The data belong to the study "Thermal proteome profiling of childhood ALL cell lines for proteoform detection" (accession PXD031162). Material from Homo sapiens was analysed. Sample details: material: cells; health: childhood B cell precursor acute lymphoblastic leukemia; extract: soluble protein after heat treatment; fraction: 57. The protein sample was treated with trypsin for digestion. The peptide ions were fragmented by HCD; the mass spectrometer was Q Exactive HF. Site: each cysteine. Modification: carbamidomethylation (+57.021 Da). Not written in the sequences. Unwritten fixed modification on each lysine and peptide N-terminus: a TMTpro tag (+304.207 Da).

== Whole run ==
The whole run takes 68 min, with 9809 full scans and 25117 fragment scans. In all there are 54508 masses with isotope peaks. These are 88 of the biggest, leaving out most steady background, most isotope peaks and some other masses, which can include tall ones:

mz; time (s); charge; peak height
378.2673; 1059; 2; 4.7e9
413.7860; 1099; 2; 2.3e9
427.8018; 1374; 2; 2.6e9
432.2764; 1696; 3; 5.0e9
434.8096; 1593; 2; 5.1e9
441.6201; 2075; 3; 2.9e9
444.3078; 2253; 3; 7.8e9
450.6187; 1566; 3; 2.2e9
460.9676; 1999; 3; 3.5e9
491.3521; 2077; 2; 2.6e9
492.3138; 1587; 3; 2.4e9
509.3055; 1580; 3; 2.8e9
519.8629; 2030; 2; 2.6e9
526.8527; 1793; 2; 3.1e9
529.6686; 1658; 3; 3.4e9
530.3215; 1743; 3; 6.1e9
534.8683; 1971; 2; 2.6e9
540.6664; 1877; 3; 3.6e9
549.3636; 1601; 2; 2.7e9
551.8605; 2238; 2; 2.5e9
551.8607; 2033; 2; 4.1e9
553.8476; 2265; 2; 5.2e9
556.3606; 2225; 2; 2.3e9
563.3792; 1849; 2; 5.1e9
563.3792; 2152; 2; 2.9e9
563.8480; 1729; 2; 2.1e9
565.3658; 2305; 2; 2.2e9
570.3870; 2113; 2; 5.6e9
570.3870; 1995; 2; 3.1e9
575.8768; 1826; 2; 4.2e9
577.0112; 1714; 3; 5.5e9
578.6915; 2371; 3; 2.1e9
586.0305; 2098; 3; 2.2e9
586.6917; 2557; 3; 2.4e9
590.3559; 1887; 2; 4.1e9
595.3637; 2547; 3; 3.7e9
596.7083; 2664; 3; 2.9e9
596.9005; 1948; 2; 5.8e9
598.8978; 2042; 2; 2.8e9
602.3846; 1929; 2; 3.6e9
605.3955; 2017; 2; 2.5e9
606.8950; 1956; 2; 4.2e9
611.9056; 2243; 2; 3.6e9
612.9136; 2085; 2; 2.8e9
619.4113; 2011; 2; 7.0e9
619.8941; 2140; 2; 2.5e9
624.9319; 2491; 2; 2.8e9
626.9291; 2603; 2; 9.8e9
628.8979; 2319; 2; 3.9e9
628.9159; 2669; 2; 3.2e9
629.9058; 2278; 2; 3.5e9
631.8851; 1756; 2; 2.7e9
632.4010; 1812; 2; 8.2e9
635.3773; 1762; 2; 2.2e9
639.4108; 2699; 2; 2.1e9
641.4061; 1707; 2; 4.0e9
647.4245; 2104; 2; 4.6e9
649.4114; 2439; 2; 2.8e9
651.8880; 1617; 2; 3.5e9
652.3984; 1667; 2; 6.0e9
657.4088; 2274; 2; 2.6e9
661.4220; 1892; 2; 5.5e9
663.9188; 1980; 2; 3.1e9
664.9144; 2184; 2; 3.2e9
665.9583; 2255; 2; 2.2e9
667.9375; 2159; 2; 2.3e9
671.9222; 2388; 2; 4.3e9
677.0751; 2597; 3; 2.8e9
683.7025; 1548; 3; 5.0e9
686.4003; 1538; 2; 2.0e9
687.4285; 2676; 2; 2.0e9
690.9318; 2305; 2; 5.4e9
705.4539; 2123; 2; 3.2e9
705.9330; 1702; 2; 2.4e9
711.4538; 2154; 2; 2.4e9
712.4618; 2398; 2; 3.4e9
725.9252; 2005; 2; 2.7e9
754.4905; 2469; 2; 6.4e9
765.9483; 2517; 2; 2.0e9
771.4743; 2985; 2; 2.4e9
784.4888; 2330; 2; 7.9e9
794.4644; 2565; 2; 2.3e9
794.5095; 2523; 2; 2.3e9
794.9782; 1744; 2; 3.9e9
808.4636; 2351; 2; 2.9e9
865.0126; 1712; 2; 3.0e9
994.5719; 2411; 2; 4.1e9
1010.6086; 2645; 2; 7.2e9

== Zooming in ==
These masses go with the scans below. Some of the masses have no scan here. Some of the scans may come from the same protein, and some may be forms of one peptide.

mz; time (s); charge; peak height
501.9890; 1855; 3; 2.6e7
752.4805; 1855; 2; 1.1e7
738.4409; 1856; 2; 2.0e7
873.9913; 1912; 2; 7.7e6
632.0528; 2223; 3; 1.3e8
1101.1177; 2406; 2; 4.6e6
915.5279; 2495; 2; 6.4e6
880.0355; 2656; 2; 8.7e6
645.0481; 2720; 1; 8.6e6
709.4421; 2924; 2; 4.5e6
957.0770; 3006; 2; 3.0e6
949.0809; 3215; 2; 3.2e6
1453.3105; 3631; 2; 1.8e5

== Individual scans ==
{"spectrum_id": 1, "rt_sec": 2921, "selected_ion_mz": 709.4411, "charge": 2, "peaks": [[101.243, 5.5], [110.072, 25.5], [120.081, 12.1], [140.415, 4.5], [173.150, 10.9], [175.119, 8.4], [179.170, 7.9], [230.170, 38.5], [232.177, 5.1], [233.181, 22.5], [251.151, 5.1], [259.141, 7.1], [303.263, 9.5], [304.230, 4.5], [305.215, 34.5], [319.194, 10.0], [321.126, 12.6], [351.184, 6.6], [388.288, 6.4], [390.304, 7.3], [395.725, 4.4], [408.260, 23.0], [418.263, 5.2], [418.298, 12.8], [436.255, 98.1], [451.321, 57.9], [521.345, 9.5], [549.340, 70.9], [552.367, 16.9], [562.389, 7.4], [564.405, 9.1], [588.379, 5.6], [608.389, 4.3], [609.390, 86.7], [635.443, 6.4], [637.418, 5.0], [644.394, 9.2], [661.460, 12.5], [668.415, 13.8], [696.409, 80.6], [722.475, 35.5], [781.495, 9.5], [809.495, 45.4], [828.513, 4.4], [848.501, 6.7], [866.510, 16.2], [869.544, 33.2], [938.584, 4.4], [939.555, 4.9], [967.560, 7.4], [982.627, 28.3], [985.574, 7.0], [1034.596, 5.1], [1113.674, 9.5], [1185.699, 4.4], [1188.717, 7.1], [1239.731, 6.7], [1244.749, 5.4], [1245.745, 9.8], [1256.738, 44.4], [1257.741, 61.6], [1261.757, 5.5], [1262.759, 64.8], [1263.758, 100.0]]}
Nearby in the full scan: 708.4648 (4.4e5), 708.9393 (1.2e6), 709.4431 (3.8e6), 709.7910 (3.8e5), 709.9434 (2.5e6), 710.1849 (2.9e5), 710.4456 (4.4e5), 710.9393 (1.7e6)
Matched peaks: [(451.321, "y1"), (552.367, "y2"), (609.390, "y3"), (722.475, "y4"), (869.544, "y5"), (982.627, "y6"), (436.255, "b1"), (549.340, "b2"), (696.409, "b3"), (809.495, "b4"), (866.510, "b5"), (967.560, "b6"), (848.501, "b5-H2O"), (408.260, "a1"), (521.345, "a2"), (668.415, "a3"), (781.495, "a4"), (120.081, "imm(F)"), (305.215, "whole tag")]
Possible peptides:
- MLFLGTK (0.99)
Source protein: Insulin-degrading enzyme (IDE, P14735)

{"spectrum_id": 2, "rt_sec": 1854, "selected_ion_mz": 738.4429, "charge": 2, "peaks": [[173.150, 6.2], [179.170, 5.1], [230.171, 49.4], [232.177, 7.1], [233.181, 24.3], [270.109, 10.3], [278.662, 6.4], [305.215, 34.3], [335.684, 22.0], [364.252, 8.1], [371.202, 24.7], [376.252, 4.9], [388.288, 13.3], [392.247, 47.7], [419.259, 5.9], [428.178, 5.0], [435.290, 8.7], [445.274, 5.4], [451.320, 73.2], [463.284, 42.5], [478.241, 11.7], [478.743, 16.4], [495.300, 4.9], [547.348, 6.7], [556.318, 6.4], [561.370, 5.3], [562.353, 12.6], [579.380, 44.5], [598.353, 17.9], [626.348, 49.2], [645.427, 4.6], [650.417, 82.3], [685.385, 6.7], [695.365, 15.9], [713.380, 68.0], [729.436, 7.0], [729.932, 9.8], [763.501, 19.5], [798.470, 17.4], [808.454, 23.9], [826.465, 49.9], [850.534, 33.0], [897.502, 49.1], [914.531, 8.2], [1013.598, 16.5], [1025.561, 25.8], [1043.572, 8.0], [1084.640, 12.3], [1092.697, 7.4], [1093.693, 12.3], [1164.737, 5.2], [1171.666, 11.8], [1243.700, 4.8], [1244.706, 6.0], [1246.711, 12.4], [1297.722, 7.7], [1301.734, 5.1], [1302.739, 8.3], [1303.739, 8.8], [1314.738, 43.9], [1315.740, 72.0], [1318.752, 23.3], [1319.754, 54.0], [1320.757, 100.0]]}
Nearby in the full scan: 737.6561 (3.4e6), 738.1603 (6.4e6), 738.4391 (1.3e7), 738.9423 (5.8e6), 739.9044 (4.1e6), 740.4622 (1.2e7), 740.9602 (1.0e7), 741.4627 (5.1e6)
Matched peaks: [(451.320, "y1"), (579.380, "y2"), (650.417, "y3"), (763.501, "y4"), (850.534, "y5"), (1013.598, "y6"), (1084.640, "y7"), (392.247, "b1"), (463.284, "b2"), (626.348, "b3"), (713.380, "b4"), (826.465, "b5"), (897.502, "b6"), (1025.561, "b7"), (561.370, "y2-H2O"), (562.353, "y2-NH3"), (445.274, "b2-H2O"), (695.365, "b4-H2O"), (808.454, "b5-H2O"), (364.252, "a1"), (435.290, "a2"), (598.353, "a3"), (685.385, "a4"), (798.470, "a5"), (729.436, "precursor-H2O++"), (729.932, "precursor-NH3++"), (305.215, "whole tag")]
Possible peptides:
- SAYSIAQK (0.99)
Source protein: 3'(2'),5'-bisphosphate nucleotidase 1 (BPNT1, O95861)

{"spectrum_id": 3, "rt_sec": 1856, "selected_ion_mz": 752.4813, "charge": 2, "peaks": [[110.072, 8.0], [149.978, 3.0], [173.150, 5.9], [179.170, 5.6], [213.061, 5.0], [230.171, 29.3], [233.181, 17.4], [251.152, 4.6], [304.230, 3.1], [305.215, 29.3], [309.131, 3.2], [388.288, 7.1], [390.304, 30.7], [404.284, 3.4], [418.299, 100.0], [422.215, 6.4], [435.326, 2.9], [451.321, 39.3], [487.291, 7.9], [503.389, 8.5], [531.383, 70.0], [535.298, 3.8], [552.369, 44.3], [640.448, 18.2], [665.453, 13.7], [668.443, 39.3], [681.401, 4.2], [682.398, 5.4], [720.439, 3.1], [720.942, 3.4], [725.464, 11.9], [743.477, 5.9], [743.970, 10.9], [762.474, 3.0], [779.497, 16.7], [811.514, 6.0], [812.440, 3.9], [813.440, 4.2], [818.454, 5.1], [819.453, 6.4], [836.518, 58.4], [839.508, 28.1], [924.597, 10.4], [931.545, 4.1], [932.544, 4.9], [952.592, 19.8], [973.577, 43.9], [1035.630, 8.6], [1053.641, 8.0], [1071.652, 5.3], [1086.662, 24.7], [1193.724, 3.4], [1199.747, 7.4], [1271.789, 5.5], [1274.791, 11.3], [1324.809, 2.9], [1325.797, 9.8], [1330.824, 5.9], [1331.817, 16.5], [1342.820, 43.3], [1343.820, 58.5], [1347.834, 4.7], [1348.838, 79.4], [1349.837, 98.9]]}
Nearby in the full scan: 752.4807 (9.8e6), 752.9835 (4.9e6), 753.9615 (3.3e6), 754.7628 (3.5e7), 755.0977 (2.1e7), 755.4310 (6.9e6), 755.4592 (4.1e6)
Matched peaks: [(451.321, "y1"), (552.369, "y2"), (665.453, "y3"), (779.497, "y4"), (836.518, "y5"), (973.577, "y6"), (487.291, "y6++"), (1086.662, "y7"), (418.299, "b1"), (531.383, "b2"), (668.443, "b3"), (725.464, "b4"), (839.508, "b5"), (952.592, "b6"), (1053.641, "b7"), (762.474, "y4-NH3"), (1035.630, "b7-H2O"), (390.304, "a1"), (503.389, "a2"), (640.448, "a3"), (811.514, "a5"), (924.597, "a6"), (743.477, "precursor-H2O++"), (743.970, "precursor-NH3++"), (251.152, "internal LH"), (309.131, "internal HGN"), (422.215, "internal LHGN"), (110.072, "imm(H)"), (305.215, "whole tag")]
Possible peptides:
- LLHGNITK (0.99)
Source protein: Insulin-degrading enzyme (IDE, P14735)

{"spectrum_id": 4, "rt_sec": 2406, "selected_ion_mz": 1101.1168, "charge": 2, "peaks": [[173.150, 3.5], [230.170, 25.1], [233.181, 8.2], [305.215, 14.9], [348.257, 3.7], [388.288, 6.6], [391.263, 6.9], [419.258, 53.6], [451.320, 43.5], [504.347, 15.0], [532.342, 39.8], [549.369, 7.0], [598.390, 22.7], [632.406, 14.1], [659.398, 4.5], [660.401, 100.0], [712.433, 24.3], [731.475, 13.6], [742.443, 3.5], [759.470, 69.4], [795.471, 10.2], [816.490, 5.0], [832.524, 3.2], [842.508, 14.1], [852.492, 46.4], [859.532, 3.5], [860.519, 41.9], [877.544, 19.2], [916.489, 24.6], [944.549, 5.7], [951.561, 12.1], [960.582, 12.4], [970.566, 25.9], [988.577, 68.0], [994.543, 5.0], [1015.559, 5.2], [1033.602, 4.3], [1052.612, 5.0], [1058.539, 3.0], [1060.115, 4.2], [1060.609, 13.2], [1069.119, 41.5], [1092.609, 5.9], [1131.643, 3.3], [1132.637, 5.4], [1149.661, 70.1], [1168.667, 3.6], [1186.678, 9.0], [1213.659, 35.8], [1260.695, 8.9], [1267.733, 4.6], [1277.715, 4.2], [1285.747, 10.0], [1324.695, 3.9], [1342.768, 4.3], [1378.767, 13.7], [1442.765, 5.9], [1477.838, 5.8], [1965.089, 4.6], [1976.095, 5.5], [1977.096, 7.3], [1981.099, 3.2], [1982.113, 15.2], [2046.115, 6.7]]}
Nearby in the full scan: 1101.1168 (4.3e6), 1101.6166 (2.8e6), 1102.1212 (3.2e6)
Matched peaks: [(451.320, "y1"), (598.390, "y2"), (712.433, "y3"), (916.489, "y5"), (1015.559, "y6"), (1213.659, "y8"), (1442.765, "y10"), (419.258, "b1"), (532.342, "b2"), (660.401, "b3"), (759.470, "b4"), (860.519, "b5"), (988.577, "b6"), (1186.678, "b8"), (1285.747, "b9"), (1342.768, "b10"), (795.471, "y4-CH4SO"), (852.492, "y5-CH4SO"), (951.561, "y6-CH4SO"), (1052.612, "y7-CH4SO"), (1149.661, "y8-CH4SO"), (1277.715, "y9-CH4SO"), (1324.695, "y9-NH3"), (1378.767, "y10-CH4SO"), (1477.838, "y11-CH4SO"), (742.443, "b4-NH3"), (842.508, "b5-H2O"), (970.566, "b6-H2O"), (1168.667, "b8-H2O"), (1267.733, "b9-H2O"), (391.263, "a1"), (504.347, "a2"), (632.406, "a3"), (731.475, "a4"), (832.524, "a5"), (960.582, "a6"), (1069.119, "precursor-CH4SO++"), (1092.609, "precursor-NH3++"), (305.215, "whole tag")]
Possible peptides:
- NLQVTQPTVGM(ox)NFK (0.99)
Source protein: Small ribosomal subunit protein eS17 (RPS17, P08708)

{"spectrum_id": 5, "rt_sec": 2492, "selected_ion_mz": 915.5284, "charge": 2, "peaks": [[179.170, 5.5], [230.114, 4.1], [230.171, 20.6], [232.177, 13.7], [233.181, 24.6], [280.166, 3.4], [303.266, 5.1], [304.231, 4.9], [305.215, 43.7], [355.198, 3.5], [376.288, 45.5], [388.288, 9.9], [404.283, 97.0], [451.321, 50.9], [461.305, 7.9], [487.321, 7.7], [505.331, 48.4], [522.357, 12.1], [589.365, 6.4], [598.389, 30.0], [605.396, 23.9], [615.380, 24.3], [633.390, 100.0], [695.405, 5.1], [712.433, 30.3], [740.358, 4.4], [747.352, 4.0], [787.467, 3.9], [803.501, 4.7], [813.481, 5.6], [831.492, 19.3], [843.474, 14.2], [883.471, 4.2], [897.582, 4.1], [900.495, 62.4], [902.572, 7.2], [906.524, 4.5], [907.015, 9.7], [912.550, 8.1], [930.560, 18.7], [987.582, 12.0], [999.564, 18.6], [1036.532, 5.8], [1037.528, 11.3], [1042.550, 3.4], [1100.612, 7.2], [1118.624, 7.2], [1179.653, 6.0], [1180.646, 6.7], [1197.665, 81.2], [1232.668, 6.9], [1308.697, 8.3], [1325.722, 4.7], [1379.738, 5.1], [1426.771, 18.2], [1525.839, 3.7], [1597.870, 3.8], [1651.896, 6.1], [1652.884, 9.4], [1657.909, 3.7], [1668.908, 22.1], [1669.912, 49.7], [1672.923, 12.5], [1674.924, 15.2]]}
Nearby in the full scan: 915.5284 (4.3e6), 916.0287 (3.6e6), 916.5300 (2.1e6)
Relative to scan 4, the neutral mass is about 371.18 Da lighter. Recurring here: that scan's y1, y2 and y3.
Matched peaks: [(451.321, "y1"), (598.389, "y2"), (712.433, "y3"), (843.474, "y4"), (900.495, "y5"), (999.564, "y6"), (1100.612, "y7"), (1197.665, "y8"), (1325.722, "y9"), (1426.771, "y10"), (404.283, "b1"), (505.331, "b2"), (633.390, "b3"), (831.492, "b5"), (930.560, "b6"), (987.582, "b7"), (1118.624, "b8"), (1232.668, "b9"), (1379.738, "b10"), (695.405, "y3-NH3"), (883.471, "y5-NH3"), (1179.653, "y8-H2O"), (1180.646, "y8-NH3"), (1308.697, "y9-NH3"), (487.321, "b2-H2O"), (615.380, "b3-H2O"), (813.481, "b5-H2O"), (912.550, "b6-H2O"), (376.288, "a1"), (605.396, "a3"), (803.501, "a5"), (906.524, "precursor-H2O++"), (907.015, "precursor-NH3++"), (230.114, "internal TQ"), (355.198, "internal PTVG"), (305.215, "whole tag")]
Possible peptides:
- VTQPTVGMNFK (0.99)
Source protein: Small ribosomal subunit protein eS17 (RPS17, P08708)

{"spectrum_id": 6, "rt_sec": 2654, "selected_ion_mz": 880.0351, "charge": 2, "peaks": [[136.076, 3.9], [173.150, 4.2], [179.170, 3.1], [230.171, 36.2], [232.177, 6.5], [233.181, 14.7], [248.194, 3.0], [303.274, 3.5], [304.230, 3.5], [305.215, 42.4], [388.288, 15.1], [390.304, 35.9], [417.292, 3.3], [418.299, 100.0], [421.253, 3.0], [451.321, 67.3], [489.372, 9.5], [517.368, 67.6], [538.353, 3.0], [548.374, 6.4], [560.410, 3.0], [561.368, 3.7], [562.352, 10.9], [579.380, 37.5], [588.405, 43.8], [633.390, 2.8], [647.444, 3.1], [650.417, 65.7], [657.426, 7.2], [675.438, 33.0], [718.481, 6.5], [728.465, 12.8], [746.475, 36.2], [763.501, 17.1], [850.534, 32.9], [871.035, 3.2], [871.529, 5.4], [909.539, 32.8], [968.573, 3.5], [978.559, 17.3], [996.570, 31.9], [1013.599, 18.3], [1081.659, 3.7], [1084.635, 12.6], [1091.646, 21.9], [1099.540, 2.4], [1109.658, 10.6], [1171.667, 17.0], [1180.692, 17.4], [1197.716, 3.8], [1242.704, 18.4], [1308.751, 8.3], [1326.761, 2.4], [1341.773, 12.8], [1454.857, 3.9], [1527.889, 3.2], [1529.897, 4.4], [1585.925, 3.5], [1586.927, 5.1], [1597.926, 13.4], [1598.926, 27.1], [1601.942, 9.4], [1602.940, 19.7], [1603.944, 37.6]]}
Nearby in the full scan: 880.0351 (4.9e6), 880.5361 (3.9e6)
Compared with scan 2, this peptide measures about 283.18 Da heavier. The peaks in common include scan 2's y1, y2, y3, y4, y5, y6 and y7. Moved by the same mass: that scan's b1 to 675.438 (b4 here), b2 to 746.475 (b5 here), b3 to 909.539 (b6 here), b4 to 996.570 (b7 here), b5 to 1109.658 (b8 here).
Matched peaks: [(451.321, "y1"), (579.380, "y2"), (650.417, "y3"), (763.501, "y4"), (850.534, "y5"), (1013.599, "y6"), (1084.635, "y7"), (1171.667, "y8"), (1242.704, "y9"), (1341.773, "y10"), (418.299, "b1"), (517.368, "b2"), (588.405, "b3"), (675.438, "b4"), (746.475, "b5"), (909.539, "b6"), (996.570, "b7"), (1109.658, "b8"), (1180.692, "b9"), (1308.751, "b10"), (561.368, "y2-H2O"), (562.352, "y2-NH3"), (633.390, "y3-NH3"), (657.426, "b4-H2O"), (728.465, "b5-H2O"), (978.559, "b7-H2O"), (1091.646, "b8-H2O"), (390.304, "a1"), (489.372, "a2"), (560.410, "a3"), (647.444, "a4"), (718.481, "a5"), (968.573, "a7"), (1081.659, "a8"), (871.035, "precursor-H2O++"), (871.529, "precursor-NH3++"), (136.076, "imm(Y)"), (305.215, "whole tag")]
Possible peptides:
- LVASAYSIAQK (0.99)
Source protein: 3'(2'),5'-bisphosphate nucleotidase 1 (BPNT1, O95861)

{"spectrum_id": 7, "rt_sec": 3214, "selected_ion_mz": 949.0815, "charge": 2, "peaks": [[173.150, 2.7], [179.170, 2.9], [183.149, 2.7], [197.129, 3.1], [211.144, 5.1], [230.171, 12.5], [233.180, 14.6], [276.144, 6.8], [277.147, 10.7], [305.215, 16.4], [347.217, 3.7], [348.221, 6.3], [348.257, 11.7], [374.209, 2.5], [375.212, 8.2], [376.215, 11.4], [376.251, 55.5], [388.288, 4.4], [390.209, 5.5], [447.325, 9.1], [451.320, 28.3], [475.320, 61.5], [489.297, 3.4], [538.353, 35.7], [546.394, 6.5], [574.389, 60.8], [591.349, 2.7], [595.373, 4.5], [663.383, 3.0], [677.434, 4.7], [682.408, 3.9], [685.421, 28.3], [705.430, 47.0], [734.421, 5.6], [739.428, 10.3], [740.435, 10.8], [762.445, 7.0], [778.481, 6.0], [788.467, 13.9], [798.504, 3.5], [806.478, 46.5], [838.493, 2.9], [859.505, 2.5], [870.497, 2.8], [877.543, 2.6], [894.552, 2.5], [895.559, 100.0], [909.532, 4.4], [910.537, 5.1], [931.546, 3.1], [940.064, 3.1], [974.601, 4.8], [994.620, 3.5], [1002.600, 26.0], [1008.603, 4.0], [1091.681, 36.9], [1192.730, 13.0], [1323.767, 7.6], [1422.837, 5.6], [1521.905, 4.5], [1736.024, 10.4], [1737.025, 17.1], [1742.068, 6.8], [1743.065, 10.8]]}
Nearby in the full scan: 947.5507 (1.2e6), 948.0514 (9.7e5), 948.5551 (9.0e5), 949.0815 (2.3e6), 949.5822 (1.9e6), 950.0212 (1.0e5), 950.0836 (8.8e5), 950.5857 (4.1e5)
Matched peaks: [(451.320, "y1"), (538.353, "y2"), (685.421, "y3"), (798.504, "y4"), (895.559, "y5"), (994.620, "y6"), (1091.681, "y7"), (1192.730, "y8"), (1323.767, "y9"), (1422.837, "y10"), (1521.905, "y11"), (376.251, "b1"), (475.320, "b2"), (574.389, "b3"), (705.430, "b4"), (806.478, "b5"), (1002.600, "b7"), (877.543, "y5-H2O"), (788.467, "b5-H2O"), (348.257, "a1"), (447.325, "a2"), (546.394, "a3"), (677.434, "a4"), (778.481, "a5"), (974.601, "a7"), (183.149, "internal PL-CO"), (197.129, "internal PV"), (211.144, "internal PL"), (305.215, "whole tag")]
Possible peptides:
- AVVMTPVPLFSK (0.99)
Source protein: Cyclin-G-associated kinase (GAK, O14976)

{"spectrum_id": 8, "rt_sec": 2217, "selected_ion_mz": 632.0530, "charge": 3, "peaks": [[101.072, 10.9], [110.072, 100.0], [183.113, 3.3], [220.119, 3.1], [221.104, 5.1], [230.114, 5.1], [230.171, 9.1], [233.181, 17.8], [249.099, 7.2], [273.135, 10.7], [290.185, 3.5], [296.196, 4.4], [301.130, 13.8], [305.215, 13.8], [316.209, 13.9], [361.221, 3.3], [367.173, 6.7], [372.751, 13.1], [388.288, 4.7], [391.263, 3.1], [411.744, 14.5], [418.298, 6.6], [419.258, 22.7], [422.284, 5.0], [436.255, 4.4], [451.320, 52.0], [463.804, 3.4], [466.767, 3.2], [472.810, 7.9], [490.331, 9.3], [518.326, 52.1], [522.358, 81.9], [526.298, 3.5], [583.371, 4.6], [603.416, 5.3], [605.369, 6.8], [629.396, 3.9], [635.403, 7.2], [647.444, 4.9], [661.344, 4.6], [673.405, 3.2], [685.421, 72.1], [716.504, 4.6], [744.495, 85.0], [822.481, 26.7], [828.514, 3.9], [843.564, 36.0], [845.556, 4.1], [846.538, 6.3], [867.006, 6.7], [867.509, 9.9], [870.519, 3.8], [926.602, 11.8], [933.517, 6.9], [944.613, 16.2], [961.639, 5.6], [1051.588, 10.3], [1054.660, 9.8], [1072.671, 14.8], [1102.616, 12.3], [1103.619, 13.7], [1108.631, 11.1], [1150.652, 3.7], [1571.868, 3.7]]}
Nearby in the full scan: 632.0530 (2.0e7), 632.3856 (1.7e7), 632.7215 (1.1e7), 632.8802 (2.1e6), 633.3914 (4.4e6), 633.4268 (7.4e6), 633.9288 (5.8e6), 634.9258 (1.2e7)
Matched peaks: [(451.320, "y1"), (522.358, "y2"), (685.421, "y3"), (822.481, "y4"), (411.744, "y4++"), (1051.588, "y6"), (526.298, "y6++"), (1150.652, "y7"), (419.258, "b1"), (518.326, "b2"), (744.495, "b4"), (843.564, "b5"), (944.613, "b6"), (1072.671, "b7"), (605.369, "b8++"), (933.517, "y5-NH3"), (926.602, "b6-H2O"), (1054.660, "b7-H2O"), (391.263, "a1"), (490.331, "a2"), (603.416, "a3"), (716.504, "a4"), (230.114, "internal TQ"), (273.135, "internal HY-CO"), (301.130, "internal HY"), (367.173, "internal TQH"), (101.072, "imm(Q)"), (110.072, "imm(H)"), (305.215, "whole tag")]
Possible peptides:
- NVLLVTQHYAK (0.99)
Source protein: Tyrosine-protein kinase SYK (SYK, P43405)

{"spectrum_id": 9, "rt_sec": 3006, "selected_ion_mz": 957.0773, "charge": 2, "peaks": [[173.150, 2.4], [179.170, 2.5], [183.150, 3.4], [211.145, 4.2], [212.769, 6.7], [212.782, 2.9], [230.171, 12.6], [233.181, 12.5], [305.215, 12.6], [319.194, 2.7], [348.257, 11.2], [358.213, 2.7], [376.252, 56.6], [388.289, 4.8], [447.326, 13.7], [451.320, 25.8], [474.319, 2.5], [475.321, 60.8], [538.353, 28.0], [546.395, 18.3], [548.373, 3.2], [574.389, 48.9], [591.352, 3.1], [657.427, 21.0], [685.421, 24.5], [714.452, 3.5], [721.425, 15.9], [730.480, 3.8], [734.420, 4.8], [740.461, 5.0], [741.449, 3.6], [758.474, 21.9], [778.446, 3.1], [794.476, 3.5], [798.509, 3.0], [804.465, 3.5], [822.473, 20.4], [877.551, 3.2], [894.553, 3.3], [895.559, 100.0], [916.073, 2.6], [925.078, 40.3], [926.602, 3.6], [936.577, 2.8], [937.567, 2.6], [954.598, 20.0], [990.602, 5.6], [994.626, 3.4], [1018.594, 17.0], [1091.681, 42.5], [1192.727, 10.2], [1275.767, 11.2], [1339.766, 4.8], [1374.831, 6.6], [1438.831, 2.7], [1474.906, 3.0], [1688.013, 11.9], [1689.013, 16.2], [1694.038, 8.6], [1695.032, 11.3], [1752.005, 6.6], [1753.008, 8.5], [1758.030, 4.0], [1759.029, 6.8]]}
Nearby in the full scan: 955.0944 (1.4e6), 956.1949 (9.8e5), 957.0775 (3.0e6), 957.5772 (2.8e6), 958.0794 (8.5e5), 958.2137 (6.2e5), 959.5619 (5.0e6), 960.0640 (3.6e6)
Relative to scan 7, the neutral mass is about 15.99 Da heavier. Recurring here: that scan's y1, y2, y3, y4, y5, y6, y7 and y8. Shifted by that mass: scan 7's b4 to 721.425, b5 to 822.473, b7 to 1018.594, y9 to 1339.766, y10 to 1438.831.
Matched peaks: [(451.320, "y1"), (538.353, "y2"), (685.421, "y3"), (798.509, "y4"), (895.559, "y5"), (994.626, "y6"), (1091.681, "y7"), (1192.727, "y8"), (1339.766, "y9"), (1438.831, "y10"), (376.252, "b1"), (475.321, "b2"), (574.389, "b3"), (721.425, "b4"), (822.473, "b5"), (1018.594, "b7"), (877.551, "y5-H2O"), (1275.767, "y9-CH4SO"), (1374.831, "y10-CH4SO"), (657.427, "b4-CH4SO"), (758.474, "b5-CH4SO"), (804.465, "b5-H2O"), (954.598, "b7-CH4SO"), (348.257, "a1"), (447.326, "a2"), (546.395, "a3"), (794.476, "a5"), (990.602, "a7"), (925.078, "precursor-CH4SO++"), (183.150, "internal PL-CO"), (211.145, "internal PL"), (358.213, "internal PLF"), (305.215, "whole tag")]
Possible peptides:
- AVVM(ox)TPVPLFSK (0.99)
Source protein: Cyclin-G-associated kinase (GAK, O14976)

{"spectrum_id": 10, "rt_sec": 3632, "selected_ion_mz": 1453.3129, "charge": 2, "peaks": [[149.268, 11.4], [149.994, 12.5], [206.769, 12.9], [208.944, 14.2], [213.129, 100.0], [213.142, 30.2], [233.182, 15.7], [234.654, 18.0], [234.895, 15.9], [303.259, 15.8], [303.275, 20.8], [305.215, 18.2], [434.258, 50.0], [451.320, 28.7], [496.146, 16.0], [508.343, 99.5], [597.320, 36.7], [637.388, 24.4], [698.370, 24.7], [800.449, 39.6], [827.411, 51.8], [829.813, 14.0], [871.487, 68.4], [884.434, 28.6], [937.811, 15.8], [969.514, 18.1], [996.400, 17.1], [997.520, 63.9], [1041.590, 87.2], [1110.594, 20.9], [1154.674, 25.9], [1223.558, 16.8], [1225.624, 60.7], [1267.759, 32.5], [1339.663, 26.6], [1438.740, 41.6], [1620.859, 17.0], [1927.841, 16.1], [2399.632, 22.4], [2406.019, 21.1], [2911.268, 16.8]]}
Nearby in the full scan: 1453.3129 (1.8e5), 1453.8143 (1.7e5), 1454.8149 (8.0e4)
Matched peaks: [(451.320, "y1"), (508.343, "y2"), (637.388, "y3"), (800.449, "y4"), (871.487, "y5"), (1041.590, "y7"), (1154.674, "y8"), (1267.759, "y9"), (434.258, "b1"), (597.320, "b2"), (698.370, "b3"), (827.411, "b4"), (884.434, "b5"), (997.520, "b6"), (1110.594, "b7"), (1225.624, "b8"), (1339.663, "b9"), (1438.740, "b10"), (1620.859, "b12-H2O"), (305.215, "whole tag")]
Possible peptides:
- EYTEGLLDNVTVLIGIAYEGK (0.99)
Source protein: 3'(2'),5'-bisphosphate nucleotidase 1 (BPNT1, O95861)

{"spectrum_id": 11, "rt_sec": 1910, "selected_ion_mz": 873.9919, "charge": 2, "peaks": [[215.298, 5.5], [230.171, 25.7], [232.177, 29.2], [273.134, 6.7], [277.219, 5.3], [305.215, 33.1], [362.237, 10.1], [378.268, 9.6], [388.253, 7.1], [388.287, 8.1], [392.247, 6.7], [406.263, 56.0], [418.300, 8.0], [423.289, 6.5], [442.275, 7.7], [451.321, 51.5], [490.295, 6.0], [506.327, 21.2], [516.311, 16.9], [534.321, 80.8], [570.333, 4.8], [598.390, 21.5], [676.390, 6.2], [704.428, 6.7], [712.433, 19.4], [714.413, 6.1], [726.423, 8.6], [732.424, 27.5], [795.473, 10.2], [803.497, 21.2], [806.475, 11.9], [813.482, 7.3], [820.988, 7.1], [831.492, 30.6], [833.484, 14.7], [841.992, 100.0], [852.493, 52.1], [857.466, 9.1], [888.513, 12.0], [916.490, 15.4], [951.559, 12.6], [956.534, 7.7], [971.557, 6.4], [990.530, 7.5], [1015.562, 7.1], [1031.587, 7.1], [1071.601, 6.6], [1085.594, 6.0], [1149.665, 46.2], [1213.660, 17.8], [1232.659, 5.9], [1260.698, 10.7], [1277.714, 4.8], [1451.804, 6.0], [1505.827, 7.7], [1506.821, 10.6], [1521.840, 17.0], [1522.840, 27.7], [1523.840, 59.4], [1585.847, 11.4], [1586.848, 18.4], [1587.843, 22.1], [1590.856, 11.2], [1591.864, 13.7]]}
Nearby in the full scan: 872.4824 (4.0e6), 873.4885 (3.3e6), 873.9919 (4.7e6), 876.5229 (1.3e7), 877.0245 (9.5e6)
Against scan 4, the neutral mass is about 454.25 Da lighter. Recurring here: that scan's y1, y2, y3, y5, y6 and y8. Moved by the same mass: that scan's b5 to 406.263 (b1 here), b6 to 534.321 (b2 here), b8 to 732.424 (b4 here), b9 to 831.492 (b5 here), b10 to 888.513 (b6 here).
Matched peaks: [(451.321, "y1"), (598.390, "y2"), (712.433, "y3"), (916.490, "y5"), (1015.562, "y6"), (1213.660, "y8"), (406.263, "b1"), (534.321, "b2"), (732.424, "b4"), (831.492, "b5"), (888.513, "b6"), (795.473, "y4-CH4SO"), (852.493, "y5-CH4SO"), (951.559, "y6-CH4SO"), (1149.665, "y8-CH4SO"), (1277.714, "y9-CH4SO"), (516.311, "b2-H2O"), (714.413, "b4-H2O"), (813.482, "b5-H2O"), (971.557, "b7-CH4SO"), (1085.594, "b8-CH4SO"), (1232.659, "b9-CH4SO"), (378.268, "a1"), (506.327, "a2"), (704.428, "a4"), (803.497, "a5"), (841.992, "precursor-CH4SO++"), (305.215, "whole tag")]
Possible peptides:
- TQPTVGM(ox)NFK (0.99)
Source protein: Small ribosomal subunit protein eS17 (RPS17, P08708)

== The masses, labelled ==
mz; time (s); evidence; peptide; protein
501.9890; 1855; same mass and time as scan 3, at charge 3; LLHGNITK; IDE
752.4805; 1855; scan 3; LLHGNITK; IDE
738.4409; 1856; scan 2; SAYSIAQK; BPNT1
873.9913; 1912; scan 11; TQPTVGM(ox)NFK; RPS17
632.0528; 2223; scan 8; NVLLVTQHYAK; SYK
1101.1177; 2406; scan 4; NLQVTQPTVGM(ox)NFK; RPS17
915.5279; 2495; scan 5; VTQPTVGMNFK; RPS17
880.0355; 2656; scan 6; LVASAYSIAQK; BPNT1
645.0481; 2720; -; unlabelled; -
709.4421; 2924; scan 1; MLFLGTK; IDE
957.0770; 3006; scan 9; AVVM(ox)TPVPLFSK; GAK
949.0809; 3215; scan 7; AVVMTPVPLFSK; GAK
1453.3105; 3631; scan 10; EYTEGLLDNVTVLIGIAYEGK; BPNT1

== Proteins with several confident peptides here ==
- Scans 1 and 3: 2 peptides of Insulin-degrading enzyme (IDE, P14735). These scans cover residues 113-119 and 728-735 of its 1019 residues.
- Scans 2, 6 and 10: 3 peptides of 3'(2'),5'-bisphosphate nucleotidase 1 (BPNT1, O95861). These scans cover residues 11-21 and 124-144 of its 308 residues.
- Scans 4, 5 and 11: 3 peptides of Small ribosomal subunit protein eS17 (RPS17, P08708). These scans cover residues 116-129 of its 135 residues.